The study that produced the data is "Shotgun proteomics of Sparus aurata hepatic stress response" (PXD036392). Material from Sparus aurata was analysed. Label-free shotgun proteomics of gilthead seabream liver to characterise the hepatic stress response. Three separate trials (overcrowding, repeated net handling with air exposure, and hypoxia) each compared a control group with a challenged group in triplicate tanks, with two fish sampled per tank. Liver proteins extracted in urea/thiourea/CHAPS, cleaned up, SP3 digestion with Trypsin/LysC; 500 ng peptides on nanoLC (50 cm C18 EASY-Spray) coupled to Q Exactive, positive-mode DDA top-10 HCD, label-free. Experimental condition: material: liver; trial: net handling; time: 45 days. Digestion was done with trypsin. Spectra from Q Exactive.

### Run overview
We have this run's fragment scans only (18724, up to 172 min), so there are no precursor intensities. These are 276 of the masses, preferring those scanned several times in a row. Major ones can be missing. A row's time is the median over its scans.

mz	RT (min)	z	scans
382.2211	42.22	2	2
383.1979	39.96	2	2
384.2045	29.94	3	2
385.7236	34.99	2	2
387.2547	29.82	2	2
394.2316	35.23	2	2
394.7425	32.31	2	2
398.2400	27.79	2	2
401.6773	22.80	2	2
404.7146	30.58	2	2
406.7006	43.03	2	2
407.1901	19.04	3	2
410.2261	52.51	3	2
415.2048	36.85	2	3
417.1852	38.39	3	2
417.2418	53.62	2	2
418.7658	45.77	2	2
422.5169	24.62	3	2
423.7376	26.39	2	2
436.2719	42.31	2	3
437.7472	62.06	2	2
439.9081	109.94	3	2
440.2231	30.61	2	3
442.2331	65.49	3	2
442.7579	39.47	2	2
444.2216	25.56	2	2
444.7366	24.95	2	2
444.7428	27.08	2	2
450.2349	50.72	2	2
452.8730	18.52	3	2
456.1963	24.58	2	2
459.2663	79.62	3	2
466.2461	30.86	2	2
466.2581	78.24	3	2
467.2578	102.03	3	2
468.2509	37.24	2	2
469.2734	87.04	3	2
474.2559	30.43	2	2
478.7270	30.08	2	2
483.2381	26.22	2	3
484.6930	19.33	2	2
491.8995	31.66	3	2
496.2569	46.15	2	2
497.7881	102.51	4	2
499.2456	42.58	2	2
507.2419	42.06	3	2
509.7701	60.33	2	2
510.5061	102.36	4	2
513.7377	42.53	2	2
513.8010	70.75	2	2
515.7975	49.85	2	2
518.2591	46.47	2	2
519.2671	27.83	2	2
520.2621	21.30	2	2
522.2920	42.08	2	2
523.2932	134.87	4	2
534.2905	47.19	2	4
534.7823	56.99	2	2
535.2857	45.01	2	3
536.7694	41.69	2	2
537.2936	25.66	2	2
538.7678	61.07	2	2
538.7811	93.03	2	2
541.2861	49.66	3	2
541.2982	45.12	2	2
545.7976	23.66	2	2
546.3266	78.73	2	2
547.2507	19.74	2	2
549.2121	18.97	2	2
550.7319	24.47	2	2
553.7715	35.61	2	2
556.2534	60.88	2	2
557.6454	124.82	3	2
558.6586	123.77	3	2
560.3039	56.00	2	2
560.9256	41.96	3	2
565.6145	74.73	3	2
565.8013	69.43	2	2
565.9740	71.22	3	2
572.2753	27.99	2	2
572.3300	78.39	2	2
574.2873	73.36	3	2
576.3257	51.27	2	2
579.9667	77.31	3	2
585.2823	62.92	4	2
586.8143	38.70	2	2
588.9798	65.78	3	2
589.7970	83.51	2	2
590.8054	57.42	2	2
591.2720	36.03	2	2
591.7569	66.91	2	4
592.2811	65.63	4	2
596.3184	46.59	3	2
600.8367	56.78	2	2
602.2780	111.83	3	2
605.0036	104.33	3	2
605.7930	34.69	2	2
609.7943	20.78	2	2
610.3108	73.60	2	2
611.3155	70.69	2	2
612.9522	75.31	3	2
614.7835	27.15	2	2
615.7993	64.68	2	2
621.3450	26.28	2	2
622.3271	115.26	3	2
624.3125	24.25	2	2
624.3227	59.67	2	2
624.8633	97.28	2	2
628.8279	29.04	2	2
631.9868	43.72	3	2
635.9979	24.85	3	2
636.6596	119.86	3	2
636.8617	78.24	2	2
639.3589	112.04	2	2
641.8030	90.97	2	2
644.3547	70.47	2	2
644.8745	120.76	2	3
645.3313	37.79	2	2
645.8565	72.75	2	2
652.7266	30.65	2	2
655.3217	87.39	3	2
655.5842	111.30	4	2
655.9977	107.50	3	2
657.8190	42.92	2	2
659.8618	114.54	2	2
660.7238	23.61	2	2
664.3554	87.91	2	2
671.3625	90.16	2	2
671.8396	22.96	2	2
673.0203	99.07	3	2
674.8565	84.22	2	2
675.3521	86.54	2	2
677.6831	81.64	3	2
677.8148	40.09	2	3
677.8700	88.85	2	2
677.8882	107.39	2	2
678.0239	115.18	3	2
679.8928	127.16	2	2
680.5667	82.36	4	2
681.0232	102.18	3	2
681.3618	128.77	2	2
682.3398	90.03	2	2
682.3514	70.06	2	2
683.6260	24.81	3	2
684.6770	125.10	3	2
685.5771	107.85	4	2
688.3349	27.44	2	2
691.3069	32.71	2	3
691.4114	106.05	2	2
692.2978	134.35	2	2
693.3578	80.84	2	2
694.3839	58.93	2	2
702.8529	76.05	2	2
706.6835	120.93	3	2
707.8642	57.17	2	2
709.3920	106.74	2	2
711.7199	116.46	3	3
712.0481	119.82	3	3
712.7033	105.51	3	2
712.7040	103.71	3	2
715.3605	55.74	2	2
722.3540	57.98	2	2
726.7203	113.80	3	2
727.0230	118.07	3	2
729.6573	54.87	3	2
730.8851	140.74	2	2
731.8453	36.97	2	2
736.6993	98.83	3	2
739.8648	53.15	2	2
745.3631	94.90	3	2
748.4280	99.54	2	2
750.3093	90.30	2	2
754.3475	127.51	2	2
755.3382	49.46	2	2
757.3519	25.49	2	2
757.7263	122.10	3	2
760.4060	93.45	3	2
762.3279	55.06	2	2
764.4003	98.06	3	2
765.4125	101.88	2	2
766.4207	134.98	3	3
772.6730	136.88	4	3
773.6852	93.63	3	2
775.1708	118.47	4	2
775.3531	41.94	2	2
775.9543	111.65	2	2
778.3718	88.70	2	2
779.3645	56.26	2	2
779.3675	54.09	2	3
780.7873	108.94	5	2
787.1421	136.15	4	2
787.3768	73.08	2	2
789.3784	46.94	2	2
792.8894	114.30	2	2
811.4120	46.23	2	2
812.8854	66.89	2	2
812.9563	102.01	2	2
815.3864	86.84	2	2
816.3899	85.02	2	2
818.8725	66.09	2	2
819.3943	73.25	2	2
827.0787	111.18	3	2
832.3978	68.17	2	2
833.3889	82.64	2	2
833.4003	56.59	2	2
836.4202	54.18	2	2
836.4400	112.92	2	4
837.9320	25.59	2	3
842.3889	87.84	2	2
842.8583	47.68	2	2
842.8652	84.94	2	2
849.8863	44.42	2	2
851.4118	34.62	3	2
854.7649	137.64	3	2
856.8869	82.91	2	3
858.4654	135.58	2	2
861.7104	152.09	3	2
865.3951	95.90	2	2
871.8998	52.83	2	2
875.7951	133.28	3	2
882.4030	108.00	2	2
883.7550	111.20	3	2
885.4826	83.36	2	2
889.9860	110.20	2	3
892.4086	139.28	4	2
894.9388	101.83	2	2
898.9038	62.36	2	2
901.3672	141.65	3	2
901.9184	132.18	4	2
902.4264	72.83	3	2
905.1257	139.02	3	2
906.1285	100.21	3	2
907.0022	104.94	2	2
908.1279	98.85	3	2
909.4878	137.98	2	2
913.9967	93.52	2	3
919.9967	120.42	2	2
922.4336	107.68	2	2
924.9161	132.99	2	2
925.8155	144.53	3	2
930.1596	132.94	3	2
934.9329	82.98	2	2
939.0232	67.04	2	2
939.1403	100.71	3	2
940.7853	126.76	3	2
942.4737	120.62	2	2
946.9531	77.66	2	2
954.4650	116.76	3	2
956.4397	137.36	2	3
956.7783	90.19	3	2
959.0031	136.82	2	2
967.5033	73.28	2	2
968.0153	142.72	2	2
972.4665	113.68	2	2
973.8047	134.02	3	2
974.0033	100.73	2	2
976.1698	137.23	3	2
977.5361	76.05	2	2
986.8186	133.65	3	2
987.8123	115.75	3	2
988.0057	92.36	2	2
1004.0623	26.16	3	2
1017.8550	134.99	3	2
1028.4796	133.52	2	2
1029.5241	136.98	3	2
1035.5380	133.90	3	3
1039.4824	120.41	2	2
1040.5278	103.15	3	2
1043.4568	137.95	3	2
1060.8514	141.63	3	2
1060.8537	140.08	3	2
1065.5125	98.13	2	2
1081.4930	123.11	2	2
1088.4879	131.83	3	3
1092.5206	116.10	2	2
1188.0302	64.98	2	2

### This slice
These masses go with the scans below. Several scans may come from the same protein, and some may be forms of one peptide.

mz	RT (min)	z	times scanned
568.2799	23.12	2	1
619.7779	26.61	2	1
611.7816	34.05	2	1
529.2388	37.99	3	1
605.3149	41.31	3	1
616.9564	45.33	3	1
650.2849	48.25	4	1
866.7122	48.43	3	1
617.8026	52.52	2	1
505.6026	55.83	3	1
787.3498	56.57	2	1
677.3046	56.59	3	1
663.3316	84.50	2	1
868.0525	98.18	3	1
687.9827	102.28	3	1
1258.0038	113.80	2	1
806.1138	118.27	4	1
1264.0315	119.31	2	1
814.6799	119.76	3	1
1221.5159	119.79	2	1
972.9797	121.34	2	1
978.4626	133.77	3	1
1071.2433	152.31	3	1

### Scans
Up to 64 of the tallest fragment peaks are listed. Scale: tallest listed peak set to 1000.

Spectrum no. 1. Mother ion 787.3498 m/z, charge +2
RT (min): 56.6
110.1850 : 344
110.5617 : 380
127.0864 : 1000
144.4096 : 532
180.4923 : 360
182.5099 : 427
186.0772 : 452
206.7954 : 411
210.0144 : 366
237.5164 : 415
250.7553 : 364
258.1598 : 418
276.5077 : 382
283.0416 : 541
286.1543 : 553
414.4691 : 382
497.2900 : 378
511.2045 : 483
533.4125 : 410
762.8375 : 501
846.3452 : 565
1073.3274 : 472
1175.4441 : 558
Assignment: VWLDDVEC(cam)SGHEK
Confidence: 0.90
Protein: Soluble scavenger receptor cysteine-rich domain-containing protein SSC5D (LOC115573554, A0A671VY82)
What each peak is: y7 (846.35), y10 (1175.44), b2 (286.15), a2 (258.16)

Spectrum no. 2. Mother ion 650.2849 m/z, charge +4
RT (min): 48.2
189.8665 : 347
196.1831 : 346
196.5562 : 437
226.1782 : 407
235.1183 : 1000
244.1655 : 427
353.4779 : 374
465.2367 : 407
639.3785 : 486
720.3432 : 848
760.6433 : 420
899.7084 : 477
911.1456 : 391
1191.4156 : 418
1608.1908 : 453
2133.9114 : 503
Assignment: HPTFGENNC(cam)GHGEDAGVVC(cam)SANIR
Confidence: 0.60
Protein: a variant or close relative of Soluble scavenger receptor cysteine-rich domain-containing protein SSC5D (LOC115573554, A0A671VY82), if the peptide is right
What each peak is: b2 (235.12), y6 (720.34)

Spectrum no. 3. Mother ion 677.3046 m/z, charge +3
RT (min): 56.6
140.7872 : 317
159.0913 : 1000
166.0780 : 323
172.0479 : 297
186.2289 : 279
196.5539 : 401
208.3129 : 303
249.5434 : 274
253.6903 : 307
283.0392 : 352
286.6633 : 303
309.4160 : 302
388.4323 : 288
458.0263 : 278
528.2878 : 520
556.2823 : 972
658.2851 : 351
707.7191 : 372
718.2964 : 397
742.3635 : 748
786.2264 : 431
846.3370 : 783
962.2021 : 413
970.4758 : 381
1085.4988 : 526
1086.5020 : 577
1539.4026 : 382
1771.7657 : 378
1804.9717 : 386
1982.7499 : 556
Assignment: GRDQVWLDDVEC(cam)SGHEK
Confidence: 0.90
Protein: Soluble scavenger receptor cysteine-rich domain-containing protein SSC5D (LOC115573554, A0A671VY82)
What each peak is: imm W (159.09), b5 (556.28), y7 (846.34), b6 (742.36), b9 isotope (1086.50), b9 (1085.50), a5 (528.29), b8 (970.48)

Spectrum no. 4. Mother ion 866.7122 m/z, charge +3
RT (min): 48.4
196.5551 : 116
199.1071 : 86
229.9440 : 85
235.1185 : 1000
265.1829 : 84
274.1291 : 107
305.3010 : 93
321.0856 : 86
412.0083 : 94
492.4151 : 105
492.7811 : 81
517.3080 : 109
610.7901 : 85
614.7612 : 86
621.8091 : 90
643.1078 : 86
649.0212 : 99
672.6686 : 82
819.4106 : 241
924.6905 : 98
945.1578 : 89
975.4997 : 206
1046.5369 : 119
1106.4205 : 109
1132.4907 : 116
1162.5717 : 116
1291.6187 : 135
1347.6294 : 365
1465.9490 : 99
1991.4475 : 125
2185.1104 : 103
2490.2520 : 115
Assignment: HPTFGENNC(cam)GHGEDAGVVC(cam)SANIR
Confidence: 0.60
Protein: a variant or close relative of Soluble scavenger receptor cysteine-rich domain-containing protein SSC5D (LOC115573554, A0A671VY82), if the peptide is right
What each peak is: b2 (235.12), y13 (1347.63), y7 (819.41), y9 (975.50), y10 (1046.54), internal PT (199.11)

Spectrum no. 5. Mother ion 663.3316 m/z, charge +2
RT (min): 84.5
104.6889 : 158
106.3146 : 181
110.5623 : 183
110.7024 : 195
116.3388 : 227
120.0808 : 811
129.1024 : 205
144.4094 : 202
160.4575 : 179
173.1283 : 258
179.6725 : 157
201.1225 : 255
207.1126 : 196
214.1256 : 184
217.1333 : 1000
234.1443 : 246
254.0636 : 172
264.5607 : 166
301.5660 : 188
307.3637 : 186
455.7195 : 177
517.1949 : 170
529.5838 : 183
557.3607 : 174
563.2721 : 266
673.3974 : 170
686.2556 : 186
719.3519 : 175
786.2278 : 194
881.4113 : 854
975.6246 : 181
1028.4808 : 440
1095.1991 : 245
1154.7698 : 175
Assignment: ISPFGGPYC(cam)ISK
Confidence: 0.90
Protein: Dehydrogenase/reductase (SDR family) member 9 (DHRS9, A0A671TML1)
What each peak is: y8 (881.41), imm F (120.08), y9 (1028.48), y10++ (563.27), a2 (173.13), b2 (201.12), y2 (234.14), y1-H2O (129.10)

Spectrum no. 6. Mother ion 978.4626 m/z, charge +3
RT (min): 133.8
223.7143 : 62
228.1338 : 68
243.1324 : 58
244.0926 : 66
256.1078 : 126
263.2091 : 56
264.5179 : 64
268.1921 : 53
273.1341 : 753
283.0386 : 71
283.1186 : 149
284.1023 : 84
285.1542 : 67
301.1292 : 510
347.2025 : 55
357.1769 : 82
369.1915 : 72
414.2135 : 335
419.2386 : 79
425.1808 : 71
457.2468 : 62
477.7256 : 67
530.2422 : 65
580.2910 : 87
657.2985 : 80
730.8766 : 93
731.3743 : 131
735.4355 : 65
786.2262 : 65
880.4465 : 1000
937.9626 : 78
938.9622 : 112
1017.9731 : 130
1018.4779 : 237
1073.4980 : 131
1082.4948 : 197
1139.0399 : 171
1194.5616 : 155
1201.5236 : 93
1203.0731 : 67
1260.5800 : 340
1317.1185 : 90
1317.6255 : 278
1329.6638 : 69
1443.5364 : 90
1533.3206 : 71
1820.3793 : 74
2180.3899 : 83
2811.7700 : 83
Assignment: NWIDQIEC(cam)N(deam)GLESTLAQC(cam)PQRPFR
Confidence: 0.90
Protein: Soluble scavenger receptor cysteine-rich domain-containing protein SSC5D (LOC115573554, A0A671VY82)
What each peak is: y15++ (880.45), a2 (273.13), b2 (301.13), y21++ (1260.58), b3 (414.21), y17++ isotope (1018.48), y18++ (1082.49), y19++ (1139.04), y20-NH3++ (1194.56), b2-H2O (283.12), y12++ isotope (731.37), y18-H2O++ (1073.50), y17++ (1017.97), y12++ (730.88), y22++ (1317.12), y9++ (580.29), b2-NH3 (284.10), internal IDQ (357.18), b5 (657.30), y3 (419.24), y16++ (937.96), y20++ (1203.07), internal DQ (244.09), internal IE (243.13)

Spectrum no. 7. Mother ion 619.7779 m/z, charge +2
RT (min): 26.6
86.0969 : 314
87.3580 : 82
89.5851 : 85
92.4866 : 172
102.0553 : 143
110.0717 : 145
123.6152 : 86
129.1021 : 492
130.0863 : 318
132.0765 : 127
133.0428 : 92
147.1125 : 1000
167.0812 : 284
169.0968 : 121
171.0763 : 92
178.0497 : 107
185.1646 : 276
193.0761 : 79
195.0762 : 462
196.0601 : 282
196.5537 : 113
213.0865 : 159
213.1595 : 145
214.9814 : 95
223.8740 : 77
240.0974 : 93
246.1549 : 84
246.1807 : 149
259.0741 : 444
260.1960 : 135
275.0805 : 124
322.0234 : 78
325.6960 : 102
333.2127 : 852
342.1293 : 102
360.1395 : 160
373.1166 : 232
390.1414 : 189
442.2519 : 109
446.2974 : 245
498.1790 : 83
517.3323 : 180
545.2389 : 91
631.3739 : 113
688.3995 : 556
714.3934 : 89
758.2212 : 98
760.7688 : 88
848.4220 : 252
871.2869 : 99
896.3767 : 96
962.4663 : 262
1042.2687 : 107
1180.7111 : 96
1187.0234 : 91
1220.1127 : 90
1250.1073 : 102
Assignment: EM(ox)NC(cam)GNALSVK
Confidence: 0.99
Protein: Soluble scavenger receptor cysteine-rich domain-containing protein SSC5D (LOC115573554, A0A671VY82)
What each peak is: y1 (147.11), y3 (333.21), y7 (688.40), y1-H2O (129.10), b2-H2O (259.07), y1-NH3 (130.09), imm L/I (86.10), y9 (962.47), y8 (848.42), y4 (446.30), b3-H2O (373.12), y5 (517.33), b2-CH4SO (213.09), y2 (246.18), a1 (102.06), internal NC(cam) (275.08), y6 (631.37), imm C(cam) (133.04)

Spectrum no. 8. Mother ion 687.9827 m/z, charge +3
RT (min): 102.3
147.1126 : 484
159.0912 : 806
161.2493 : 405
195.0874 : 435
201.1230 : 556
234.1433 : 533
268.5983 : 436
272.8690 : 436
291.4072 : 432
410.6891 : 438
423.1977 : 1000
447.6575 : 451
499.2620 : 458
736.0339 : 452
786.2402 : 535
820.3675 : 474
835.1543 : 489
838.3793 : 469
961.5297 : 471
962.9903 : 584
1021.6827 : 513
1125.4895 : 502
Assignment: HGEVWQTVC(cam)DTDWTLSK
Confidence: 0.90
Protein: a variant or close relative of Soluble scavenger receptor cysteine-rich domain-containing protein SSC5D (LOC115573554, A0A671VY82)
What each peak is: b4 (423.20), imm W (159.09), internal TV (201.12), y2 (234.14), y9 (1125.49), y1 (147.11), y13++ (820.37), b7 (838.38), b7-H2O++ (410.69), b2 (195.09)

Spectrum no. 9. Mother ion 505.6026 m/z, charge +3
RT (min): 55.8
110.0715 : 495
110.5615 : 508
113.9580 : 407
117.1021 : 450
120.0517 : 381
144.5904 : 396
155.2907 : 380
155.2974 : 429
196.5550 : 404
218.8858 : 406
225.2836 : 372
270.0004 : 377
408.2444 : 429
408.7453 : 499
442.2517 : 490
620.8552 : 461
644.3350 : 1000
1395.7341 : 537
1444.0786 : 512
Assignment: VQDEIDRVIGQSR
Confidence: 0.60
Protein: Cytochrome P450, family 2, subfamily P, polypeptide 6 (LOC115591593, A0A671V956), if the peptide is right
What each peak is: y11++ (644.34), y7++ (408.24)

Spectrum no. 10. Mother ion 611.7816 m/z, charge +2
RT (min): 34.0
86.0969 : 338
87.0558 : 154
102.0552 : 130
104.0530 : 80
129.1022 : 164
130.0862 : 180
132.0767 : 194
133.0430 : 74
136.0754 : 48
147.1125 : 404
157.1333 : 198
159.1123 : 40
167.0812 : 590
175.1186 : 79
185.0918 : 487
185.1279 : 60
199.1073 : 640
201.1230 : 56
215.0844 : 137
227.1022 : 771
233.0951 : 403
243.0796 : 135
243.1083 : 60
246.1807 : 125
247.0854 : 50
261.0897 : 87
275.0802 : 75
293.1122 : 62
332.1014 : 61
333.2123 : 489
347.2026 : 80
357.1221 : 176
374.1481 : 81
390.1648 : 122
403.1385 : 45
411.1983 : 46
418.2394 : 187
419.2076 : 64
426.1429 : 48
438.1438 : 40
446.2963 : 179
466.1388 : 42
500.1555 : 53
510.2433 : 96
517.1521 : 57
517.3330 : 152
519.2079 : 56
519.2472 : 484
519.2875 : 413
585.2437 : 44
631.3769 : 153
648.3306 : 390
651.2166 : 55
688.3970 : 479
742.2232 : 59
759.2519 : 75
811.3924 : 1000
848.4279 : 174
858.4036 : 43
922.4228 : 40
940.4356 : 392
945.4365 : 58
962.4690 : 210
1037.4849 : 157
Compared with scan 7, this peptide measures about 15.99 Da lighter. Recurring here: scan 7's y2, y3, y4, y5, y6, y7, y8 and y9.
Assignment: EMNC(cam)GNALSVK
Confidence: 0.99
Protein: Soluble scavenger receptor cysteine-rich domain-containing protein SSC5D (LOC115573554, A0A671VY82)
What each peak is: y3 (333.21), y7 (688.40), y1 (147.11), a2 (233.10), imm L/I (86.10), y9 (962.47), y1-NH3 (130.09), y4 (446.30), b3-H2O (357.12), y8 (848.43), y1-H2O (129.10), imm N (87.06), y6 (631.38), y5 (517.33), b2-H2O (243.08), a1 (102.06), y2 (246.18), b2 (261.09), imm M (104.05), b7-H2O (759.25), imm C(cam) (133.04), internal NC(cam)G (332.10), internal GNA (243.11), y9-NH3 (945.44), b4-H2O (517.15), internal C(cam)GNA (403.14)
Probably co-isolated: LAPEYETAATR, charge 2, m/z 611.31; its peaks: y1 (175.12), b2 (185.13), y3 (347.20), y4 (418.24), y5 (519.29), y6 (648.33), y7 (811.39), y8 (940.44), y9 (1037.48)

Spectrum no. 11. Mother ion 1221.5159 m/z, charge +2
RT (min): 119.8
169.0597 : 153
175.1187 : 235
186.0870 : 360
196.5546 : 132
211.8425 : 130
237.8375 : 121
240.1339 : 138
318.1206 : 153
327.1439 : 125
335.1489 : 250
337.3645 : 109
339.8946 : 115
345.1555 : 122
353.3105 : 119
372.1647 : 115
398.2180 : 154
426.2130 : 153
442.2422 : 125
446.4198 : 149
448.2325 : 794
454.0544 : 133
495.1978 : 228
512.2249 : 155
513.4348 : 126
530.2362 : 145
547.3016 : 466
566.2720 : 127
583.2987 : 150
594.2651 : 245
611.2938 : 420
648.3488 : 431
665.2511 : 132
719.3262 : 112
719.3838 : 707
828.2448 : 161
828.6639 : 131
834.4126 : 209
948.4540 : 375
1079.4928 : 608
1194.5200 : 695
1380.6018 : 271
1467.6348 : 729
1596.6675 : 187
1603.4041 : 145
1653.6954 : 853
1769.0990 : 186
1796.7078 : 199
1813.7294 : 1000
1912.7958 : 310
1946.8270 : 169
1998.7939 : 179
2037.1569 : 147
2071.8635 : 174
Assignment: GQWGTVC(cam)GESWDMNDATVLC(cam)R
Confidence: 0.99
Protein: Soluble scavenger receptor cysteine-rich domain-containing protein SSC5D (LOC115573554, A0A671VY82)
What each peak is: y15 (1813.73), y14 (1653.70), y3 (448.23), y12 (1467.63), y6 (719.38), y10 (1194.52), y9 (1079.49), y4 (547.30), y5 (648.35), b6-H2O (611.29), y8 (948.45), b2 (186.09), y16 (1912.80), y11 (1380.60), y2 (335.15), y1 (175.12), y7 (834.41), y15-NH3 (1796.71), y13 (1596.67), b5-H2O (512.22), b2-NH3 (169.06), y2-NH3 (318.12), b5 (530.24), internal WGT-H2O (327.14), internal WGT (345.16), b3 (372.16)

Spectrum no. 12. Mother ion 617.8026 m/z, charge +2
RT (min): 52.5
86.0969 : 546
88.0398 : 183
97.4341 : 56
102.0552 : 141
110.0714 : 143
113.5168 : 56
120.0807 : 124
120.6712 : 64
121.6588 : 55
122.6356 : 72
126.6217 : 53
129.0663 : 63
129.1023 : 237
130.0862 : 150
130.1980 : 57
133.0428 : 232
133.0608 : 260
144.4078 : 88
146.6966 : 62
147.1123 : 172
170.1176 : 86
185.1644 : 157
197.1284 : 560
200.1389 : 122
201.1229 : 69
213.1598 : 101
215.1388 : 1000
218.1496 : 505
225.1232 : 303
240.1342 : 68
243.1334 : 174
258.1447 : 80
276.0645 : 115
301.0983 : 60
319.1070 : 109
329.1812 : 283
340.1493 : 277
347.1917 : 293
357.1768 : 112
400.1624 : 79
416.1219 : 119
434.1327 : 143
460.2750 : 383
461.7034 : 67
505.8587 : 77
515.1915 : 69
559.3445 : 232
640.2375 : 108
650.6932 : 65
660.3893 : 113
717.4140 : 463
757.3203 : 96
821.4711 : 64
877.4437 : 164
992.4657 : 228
Assignment: EIDC(cam)GTVLEAK
Confidence: 0.99
Protein: a variant or close relative of Soluble scavenger receptor cysteine-rich domain-containing protein SSC5D (LOC115573554, A0A671VY82)
What each peak is: a2 (215.14), imm L/I (86.10), y2 (218.15), y7 (717.41), y4 (460.28), b2-H2O (225.12), y3 (347.19), y3-H2O (329.18), b3-H2O (340.15), y1-H2O (129.10), imm C(cam) (133.04), y5 (559.34), y9 (992.47), imm D (88.04), b2 (243.13), y1 (147.11), y8 (877.44), internal VL-CO (185.16), y1-NH3 (130.09), internal DC(cam)GT (434.13), a1 (102.06), y2-H2O (200.14), internal DC(cam) (276.06), y6 (660.39), internal C(cam)GT (319.11), internal VL (213.16), b7-H2O (757.32), internal GTV (258.14), y2-NH3 (201.12), internal GTV-H2O (240.13), internal C(cam)GT-H2O (301.10)

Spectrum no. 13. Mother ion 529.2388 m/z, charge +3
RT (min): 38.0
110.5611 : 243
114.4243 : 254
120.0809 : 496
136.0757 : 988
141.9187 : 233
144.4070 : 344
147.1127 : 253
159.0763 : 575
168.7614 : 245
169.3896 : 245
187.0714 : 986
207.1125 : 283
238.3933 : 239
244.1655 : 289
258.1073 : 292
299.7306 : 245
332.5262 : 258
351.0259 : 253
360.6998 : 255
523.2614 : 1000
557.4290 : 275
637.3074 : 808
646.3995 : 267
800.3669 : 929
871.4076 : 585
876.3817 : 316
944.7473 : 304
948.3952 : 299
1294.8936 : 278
Assignment: unassigned

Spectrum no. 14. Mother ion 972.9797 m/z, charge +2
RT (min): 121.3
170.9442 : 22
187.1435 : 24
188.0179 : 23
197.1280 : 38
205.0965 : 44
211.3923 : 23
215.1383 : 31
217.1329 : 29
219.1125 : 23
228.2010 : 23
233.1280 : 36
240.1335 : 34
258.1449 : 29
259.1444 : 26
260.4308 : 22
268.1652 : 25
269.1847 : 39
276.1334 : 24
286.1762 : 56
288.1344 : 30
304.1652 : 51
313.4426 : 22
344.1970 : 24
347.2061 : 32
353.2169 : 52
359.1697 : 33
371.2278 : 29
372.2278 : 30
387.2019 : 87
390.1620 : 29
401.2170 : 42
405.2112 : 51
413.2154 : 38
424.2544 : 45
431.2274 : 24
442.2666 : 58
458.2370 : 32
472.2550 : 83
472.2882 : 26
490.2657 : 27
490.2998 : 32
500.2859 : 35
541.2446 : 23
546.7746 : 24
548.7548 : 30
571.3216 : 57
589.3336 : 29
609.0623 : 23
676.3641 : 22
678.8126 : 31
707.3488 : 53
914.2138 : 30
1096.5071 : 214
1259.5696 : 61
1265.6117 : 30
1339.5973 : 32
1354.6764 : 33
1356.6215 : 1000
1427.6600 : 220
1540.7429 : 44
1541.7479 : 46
Assignment: FGVTLAPYPYEIC(cam)ATSR
Confidence: 0.99
Protein: Cytochrome P450, family 2, subfamily P, polypeptide 6 (LOC115591593, A0A671V956)
What each peak is: y11 (1356.62), y12 (1427.66), y9 (1096.51), b4-H2O (387.20), y10 (1259.57), b6-H2O (571.32), internal TLA (286.18), y6 (707.35), b4 (405.21), b3 (304.17), y13 isotope (1541.75), y13 (1540.74), b2 (205.10), internal TL-H2O (197.13), b5-H2O (500.29), internal GVT-H2O (240.13), y11-NH3 (1339.60), y11++ (678.81), internal TL (215.14), y9++ (548.75), internal GVT (258.14), internal GVTL (371.23), internal PYE (390.16), b6 (589.33), internal TLA-H2O (268.17), internal TL-CO (187.14)

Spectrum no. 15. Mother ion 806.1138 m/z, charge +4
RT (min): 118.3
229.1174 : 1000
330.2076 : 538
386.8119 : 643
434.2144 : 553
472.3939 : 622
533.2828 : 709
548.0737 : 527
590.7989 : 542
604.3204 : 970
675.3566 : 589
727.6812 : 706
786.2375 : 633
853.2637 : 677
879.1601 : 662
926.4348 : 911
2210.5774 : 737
Assignment: VELFHDGQWGTVC(cam)DDRWGMQEAAVVC(cam)R
Confidence: 0.60
Protein: Soluble scavenger receptor cysteine-rich domain-containing protein SSC5D (LOC115573554, A0A671VY82), if the peptide is right
What each peak is: b2 (229.12), y5 (604.32), b8 (926.43), y4 (533.28), y6 (675.36), y3 (434.21)

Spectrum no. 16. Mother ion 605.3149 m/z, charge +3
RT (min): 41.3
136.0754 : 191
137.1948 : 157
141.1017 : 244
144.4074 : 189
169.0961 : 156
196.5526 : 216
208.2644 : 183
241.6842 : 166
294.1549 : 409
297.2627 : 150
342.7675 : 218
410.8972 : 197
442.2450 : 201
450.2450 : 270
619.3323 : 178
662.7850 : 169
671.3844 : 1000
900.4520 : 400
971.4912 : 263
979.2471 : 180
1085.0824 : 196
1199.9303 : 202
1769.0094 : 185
Assignment: GHVVGPAQPAGGDPLTGGAR
Confidence: 0.90
Protein: Phospholipase A2-activating protein (PLAA, A0A671YXC1)
What each peak is: y7 (671.38), b3 (294.15), y10 (900.45), b5 (450.25), b11 (971.49), internal PA-CO (141.10), internal PA (169.10)

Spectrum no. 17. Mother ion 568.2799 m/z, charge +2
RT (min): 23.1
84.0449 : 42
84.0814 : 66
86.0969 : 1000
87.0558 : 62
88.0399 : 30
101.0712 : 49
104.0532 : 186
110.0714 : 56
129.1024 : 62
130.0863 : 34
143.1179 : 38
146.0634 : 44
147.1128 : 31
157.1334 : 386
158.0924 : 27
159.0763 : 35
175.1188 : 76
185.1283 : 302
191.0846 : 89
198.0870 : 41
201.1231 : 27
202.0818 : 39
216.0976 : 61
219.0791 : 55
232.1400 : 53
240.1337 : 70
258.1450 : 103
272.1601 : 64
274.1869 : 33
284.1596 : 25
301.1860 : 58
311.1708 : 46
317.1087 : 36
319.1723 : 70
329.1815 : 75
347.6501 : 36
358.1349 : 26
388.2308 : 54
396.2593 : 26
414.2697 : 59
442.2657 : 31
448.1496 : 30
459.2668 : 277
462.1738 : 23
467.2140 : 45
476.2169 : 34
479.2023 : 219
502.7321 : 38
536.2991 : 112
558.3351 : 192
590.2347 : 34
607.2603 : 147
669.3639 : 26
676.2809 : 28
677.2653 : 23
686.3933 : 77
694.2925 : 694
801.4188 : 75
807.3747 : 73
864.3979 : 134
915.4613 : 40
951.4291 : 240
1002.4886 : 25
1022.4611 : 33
Assignment: LASGLSQC(cam)SGR
Confidence: 0.99
Protein: a variant or close relative of Soluble scavenger receptor cysteine-rich domain-containing protein SSC5D (LOC115573554, A0A671VY82)
What each peak is: imm L/I (86.10), y6 (694.29), a2 (157.13), b2 (185.13), y9 (951.43), y4 (479.20), y5 (607.26), y8 (864.40), internal SGL (258.15), y1 (175.12), b4 (329.18), y7 (807.37), y3 (319.17), internal SGL-H2O (240.13), b3 (272.16), internal SQ (216.10), a5 (414.27), a4 (301.19), y2 (232.14), imm Q (101.07), b4-H2O (311.17), y9-H2O++ (467.21), imm Q-NH3 (84.04), internal SQ-H2O (198.09), y10-H2O++ (502.73), y6++ (347.65), internal AS (159.08), y5-NH3 (590.23), y9++ (476.22), y10 (1022.46), b5 (442.27), y6-H2O (676.28), internal LS (201.12), y1-NH3 (158.09), y6-NH3 (677.27), y4-NH3 (462.17)

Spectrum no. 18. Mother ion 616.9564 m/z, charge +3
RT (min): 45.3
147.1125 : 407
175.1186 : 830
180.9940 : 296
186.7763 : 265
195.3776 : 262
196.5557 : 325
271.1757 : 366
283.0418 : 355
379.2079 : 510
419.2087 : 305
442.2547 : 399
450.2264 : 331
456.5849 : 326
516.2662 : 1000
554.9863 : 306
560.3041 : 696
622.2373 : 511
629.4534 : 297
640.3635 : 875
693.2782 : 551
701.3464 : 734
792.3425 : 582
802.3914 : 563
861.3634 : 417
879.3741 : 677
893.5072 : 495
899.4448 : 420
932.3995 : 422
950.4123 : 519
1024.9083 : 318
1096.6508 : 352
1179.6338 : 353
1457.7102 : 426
Assignment: (pyro)-QVGC(cam)GHAVSAPTNAHFGR
Confidence: 0.99
Protein: a variant or close relative of Soluble scavenger receptor cysteine-rich domain-containing protein SSC5D (LOC115573554, A0A671VY82)
What each peak is: y4 (516.27), y1 (175.12), y6 (701.35), b9 (879.37), b8 (792.34), y7 (802.39), b7 (693.28), b10 (950.41), b6 (622.24), y3 (379.21), b10-H2O (932.40), y8 (899.44), b9-H2O (861.36), y8++ (450.23)

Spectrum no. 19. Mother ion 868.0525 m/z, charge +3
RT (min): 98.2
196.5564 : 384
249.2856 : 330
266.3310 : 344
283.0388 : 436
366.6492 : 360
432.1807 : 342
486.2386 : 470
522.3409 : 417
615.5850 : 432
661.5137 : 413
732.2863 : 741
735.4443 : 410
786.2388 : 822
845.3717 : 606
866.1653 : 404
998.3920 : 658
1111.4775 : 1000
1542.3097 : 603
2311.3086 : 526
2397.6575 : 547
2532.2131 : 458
Assignment: (pyro)-QPSMDDRANLPYTDAVIHEC(cam)MR
Confidence: 0.60
Protein: Cytochrome P450, family 2, subfamily P, polypeptide 6 (LOC115591593, A0A671V956), if the peptide is right
What each peak is: b10 (1111.48), y5 (732.29), b9 (998.39), y6 (845.37), y5++ (366.65)

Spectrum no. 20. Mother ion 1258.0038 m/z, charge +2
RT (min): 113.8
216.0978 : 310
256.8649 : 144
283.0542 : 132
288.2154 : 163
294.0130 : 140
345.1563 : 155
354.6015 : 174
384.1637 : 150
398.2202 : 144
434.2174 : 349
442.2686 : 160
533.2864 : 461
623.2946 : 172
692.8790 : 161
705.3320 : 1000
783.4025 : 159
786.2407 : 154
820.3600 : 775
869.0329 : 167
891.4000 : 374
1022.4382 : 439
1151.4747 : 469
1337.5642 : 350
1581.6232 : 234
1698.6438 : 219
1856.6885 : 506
Assignment: SQWGTVC(cam)DDEWEMAN(deam)GDVVC(cam)R
Confidence: 0.99
Protein: Soluble scavenger receptor cysteine-rich domain-containing protein SSC5D (LOC115573554, A0A671VY82)
What each peak is: y6 (705.33), y7 (820.36), y15 (1856.69), y10 (1151.47), y4 (533.29), y9 (1022.44), y8 (891.40), y11 (1337.56), y3 (434.22), b2 (216.10), y13 (1581.62), internal WGT (345.16), b3-H2O (384.16)

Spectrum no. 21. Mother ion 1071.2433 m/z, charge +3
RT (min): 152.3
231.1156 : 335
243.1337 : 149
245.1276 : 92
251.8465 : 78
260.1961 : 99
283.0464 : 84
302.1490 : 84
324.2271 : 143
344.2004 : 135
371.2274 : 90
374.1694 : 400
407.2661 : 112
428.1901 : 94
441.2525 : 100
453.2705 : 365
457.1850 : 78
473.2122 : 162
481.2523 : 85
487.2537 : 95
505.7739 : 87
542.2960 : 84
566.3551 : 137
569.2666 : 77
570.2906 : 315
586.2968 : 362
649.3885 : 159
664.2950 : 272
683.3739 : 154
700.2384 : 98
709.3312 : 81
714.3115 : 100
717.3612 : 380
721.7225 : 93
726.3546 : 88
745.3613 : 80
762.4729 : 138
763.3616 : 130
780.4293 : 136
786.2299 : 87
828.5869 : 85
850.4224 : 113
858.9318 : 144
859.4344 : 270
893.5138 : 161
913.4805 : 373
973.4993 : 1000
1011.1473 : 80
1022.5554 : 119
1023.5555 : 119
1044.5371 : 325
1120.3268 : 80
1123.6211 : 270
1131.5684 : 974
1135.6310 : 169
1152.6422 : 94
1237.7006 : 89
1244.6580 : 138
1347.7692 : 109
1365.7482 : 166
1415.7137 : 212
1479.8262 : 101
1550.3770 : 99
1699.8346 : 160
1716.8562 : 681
Assignment: MVLPFEPVPIIEIP(ox)GFGNLSAPLVC(cam)DELK with an M+1 precursor
Confidence: 0.75
Runners-up: MVLPFEPVP(ox)IIEIPGFGNLSAPLVC(cam)DELK with an M+1 precursor (0.10)
Protein: Leucine--tRNA ligase, cytoplasmic (LARS1, A0A671UWT6)
What each peak is, taking the likeliest candidate: y8 (973.50), y10 (1131.57), internal PFE (374.17), b6 (717.36), b8 (913.48), internal PIIE (453.27), b2 (231.12), y9 (1044.54), internal PFEPV (570.29), y5 (664.30), b10 (1123.62), y13 (1415.71), b12 (1365.75), internal PVPIIE (649.39), internal IE (243.13), internal PII (324.23), y11 (1244.66), internal PIIEI (566.36), b3 (344.20), y6 (763.36), internal PVPI (407.27), b4 (441.25), internal PLVC(cam)DE (714.31), y2 (260.20), y8++ (487.25), internal PF (245.13), y3-H2O (371.23)

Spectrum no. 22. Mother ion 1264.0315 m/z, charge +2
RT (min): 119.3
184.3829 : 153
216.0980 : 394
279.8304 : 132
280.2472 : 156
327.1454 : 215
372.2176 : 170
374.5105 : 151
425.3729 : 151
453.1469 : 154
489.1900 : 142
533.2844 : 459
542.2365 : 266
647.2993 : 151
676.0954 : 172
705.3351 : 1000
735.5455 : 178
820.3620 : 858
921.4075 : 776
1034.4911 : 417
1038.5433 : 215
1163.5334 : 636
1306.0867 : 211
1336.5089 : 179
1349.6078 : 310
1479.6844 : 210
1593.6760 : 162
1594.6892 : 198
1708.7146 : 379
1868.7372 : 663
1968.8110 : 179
Assignment: SQWGTVC(cam)DDEWELTN(deam)GDVVC(cam)R
Confidence: 0.99
Protein: a variant or close relative of Soluble scavenger receptor cysteine-rich domain-containing protein SSC5D (LOC115573554, A0A671VY82)
What each peak is: y6 (705.34), y7 (820.36), y8 (921.41), y15 (1868.74), y10 (1163.53), y4 (533.28), y9 (1034.49), b2 (216.10), y14 (1708.71), y11 (1349.61), b5-H2O (542.24), y13 isotope (1594.69), y13 (1593.68)

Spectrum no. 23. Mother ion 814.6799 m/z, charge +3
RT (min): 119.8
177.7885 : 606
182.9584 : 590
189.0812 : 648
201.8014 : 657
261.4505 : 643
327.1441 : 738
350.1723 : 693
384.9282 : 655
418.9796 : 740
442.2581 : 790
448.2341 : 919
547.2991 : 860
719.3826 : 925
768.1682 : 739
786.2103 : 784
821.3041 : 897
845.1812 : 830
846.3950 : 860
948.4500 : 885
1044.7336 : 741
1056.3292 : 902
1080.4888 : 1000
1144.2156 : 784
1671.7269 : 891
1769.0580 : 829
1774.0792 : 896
The same neutral mass as scan 11, in a different charge state and at about the same time. The peaks in common include scan 11's y3, y4, y6 and y8.
Assignment: GQWGTVC(cam)GESWDMNDATVLC(cam)R
Confidence: 0.60
Protein: Soluble scavenger receptor cysteine-rich domain-containing protein SSC5D (LOC115573554, A0A671VY82), if the peptide is right
What each peak is: y6 (719.38), y3 (448.23), y8 (948.45), y4 (547.30)

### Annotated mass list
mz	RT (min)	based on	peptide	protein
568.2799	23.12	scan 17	LASGLSQC(cam)SGR	a variant or close relative of Soluble scavenger receptor cysteine-rich domain-containing protein SSC5D (A0A671VY82)
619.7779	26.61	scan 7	EM(ox)NC(cam)GNALSVK	Soluble scavenger receptor cysteine-rich domain-containing protein SSC5D (A0A671VY82)
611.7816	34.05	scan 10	EMNC(cam)GNALSVK	Soluble scavenger receptor cysteine-rich domain-containing protein SSC5D (A0A671VY82)
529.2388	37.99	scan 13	unlabelled	-
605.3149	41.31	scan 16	GHVVGPAQPAGGDPLTGGAR	PLAA
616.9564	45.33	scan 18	(pyro)-QVGC(cam)GHAVSAPTNAHFGR	a variant or close relative of Soluble scavenger receptor cysteine-rich domain-containing protein SSC5D (A0A671VY82)
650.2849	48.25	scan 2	HPTFGENNC(cam)GHGEDAGVVC(cam)SANIR (uncertain)	a variant or close relative of Soluble scavenger receptor cysteine-rich domain-containing protein SSC5D (A0A671VY82), if the peptide is right
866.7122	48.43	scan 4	HPTFGENNC(cam)GHGEDAGVVC(cam)SANIR (uncertain)	a variant or close relative of Soluble scavenger receptor cysteine-rich domain-containing protein SSC5D (A0A671VY82), if the peptide is right
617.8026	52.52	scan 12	EIDC(cam)GTVLEAK	a variant or close relative of Soluble scavenger receptor cysteine-rich domain-containing protein SSC5D (A0A671VY82)
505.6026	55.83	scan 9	VQDEIDRVIGQSR (uncertain)	Cytochrome P450, family 2, subfamily P, polypeptide 6 (A0A671V956), if the peptide is right
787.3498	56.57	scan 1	VWLDDVEC(cam)SGHEK	Soluble scavenger receptor cysteine-rich domain-containing protein SSC5D (A0A671VY82)
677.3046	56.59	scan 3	GRDQVWLDDVEC(cam)SGHEK	Soluble scavenger receptor cysteine-rich domain-containing protein SSC5D (A0A671VY82)
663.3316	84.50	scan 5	ISPFGGPYC(cam)ISK	DHRS9
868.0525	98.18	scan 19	(pyro)-QPSMDDRANLPYTDAVIHEC(cam)MR (uncertain)	Cytochrome P450, family 2, subfamily P, polypeptide 6 (A0A671V956), if the peptide is right
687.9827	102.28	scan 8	HGEVWQTVC(cam)DTDWTLSK	a variant or close relative of Soluble scavenger receptor cysteine-rich domain-containing protein SSC5D (A0A671VY82)
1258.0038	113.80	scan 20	SQWGTVC(cam)DDEWEMAN(deam)GDVVC(cam)R	Soluble scavenger receptor cysteine-rich domain-containing protein SSC5D (A0A671VY82)
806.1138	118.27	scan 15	VELFHDGQWGTVC(cam)DDRWGMQEAAVVC(cam)R (uncertain)	Soluble scavenger receptor cysteine-rich domain-containing protein SSC5D (A0A671VY82), if the peptide is right
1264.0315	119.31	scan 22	SQWGTVC(cam)DDEWELTN(deam)GDVVC(cam)R	a variant or close relative of Soluble scavenger receptor cysteine-rich domain-containing protein SSC5D (A0A671VY82)
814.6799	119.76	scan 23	GQWGTVC(cam)GESWDMNDATVLC(cam)R (uncertain)	Soluble scavenger receptor cysteine-rich domain-containing protein SSC5D (A0A671VY82), if the peptide is right
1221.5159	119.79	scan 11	GQWGTVC(cam)GESWDMNDATVLC(cam)R	Soluble scavenger receptor cysteine-rich domain-containing protein SSC5D (A0A671VY82)
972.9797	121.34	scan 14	FGVTLAPYPYEIC(cam)ATSR	Cytochrome P450, family 2, subfamily P, polypeptide 6 (A0A671V956)
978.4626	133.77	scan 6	NWIDQIEC(cam)N(deam)GLESTLAQC(cam)PQRPFR	Soluble scavenger receptor cysteine-rich domain-containing protein SSC5D (A0A671VY82)
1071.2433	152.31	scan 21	MVLPFEPVPIIEIP(ox)GFGNLSAPLVC(cam)DELK with an M+1 precursor (site uncertain)	LARS1

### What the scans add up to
- Scans 1, 3, 6, 7, 8, 10, 11, 12, 17, 18, 20 and 22: 11 peptides of Soluble scavenger receptor cysteine-rich domain-containing protein SSC5D (LOC115573554, A0A671VY82) or of its close relatives. Scans 2, 4, 15 and 23 may belong here too.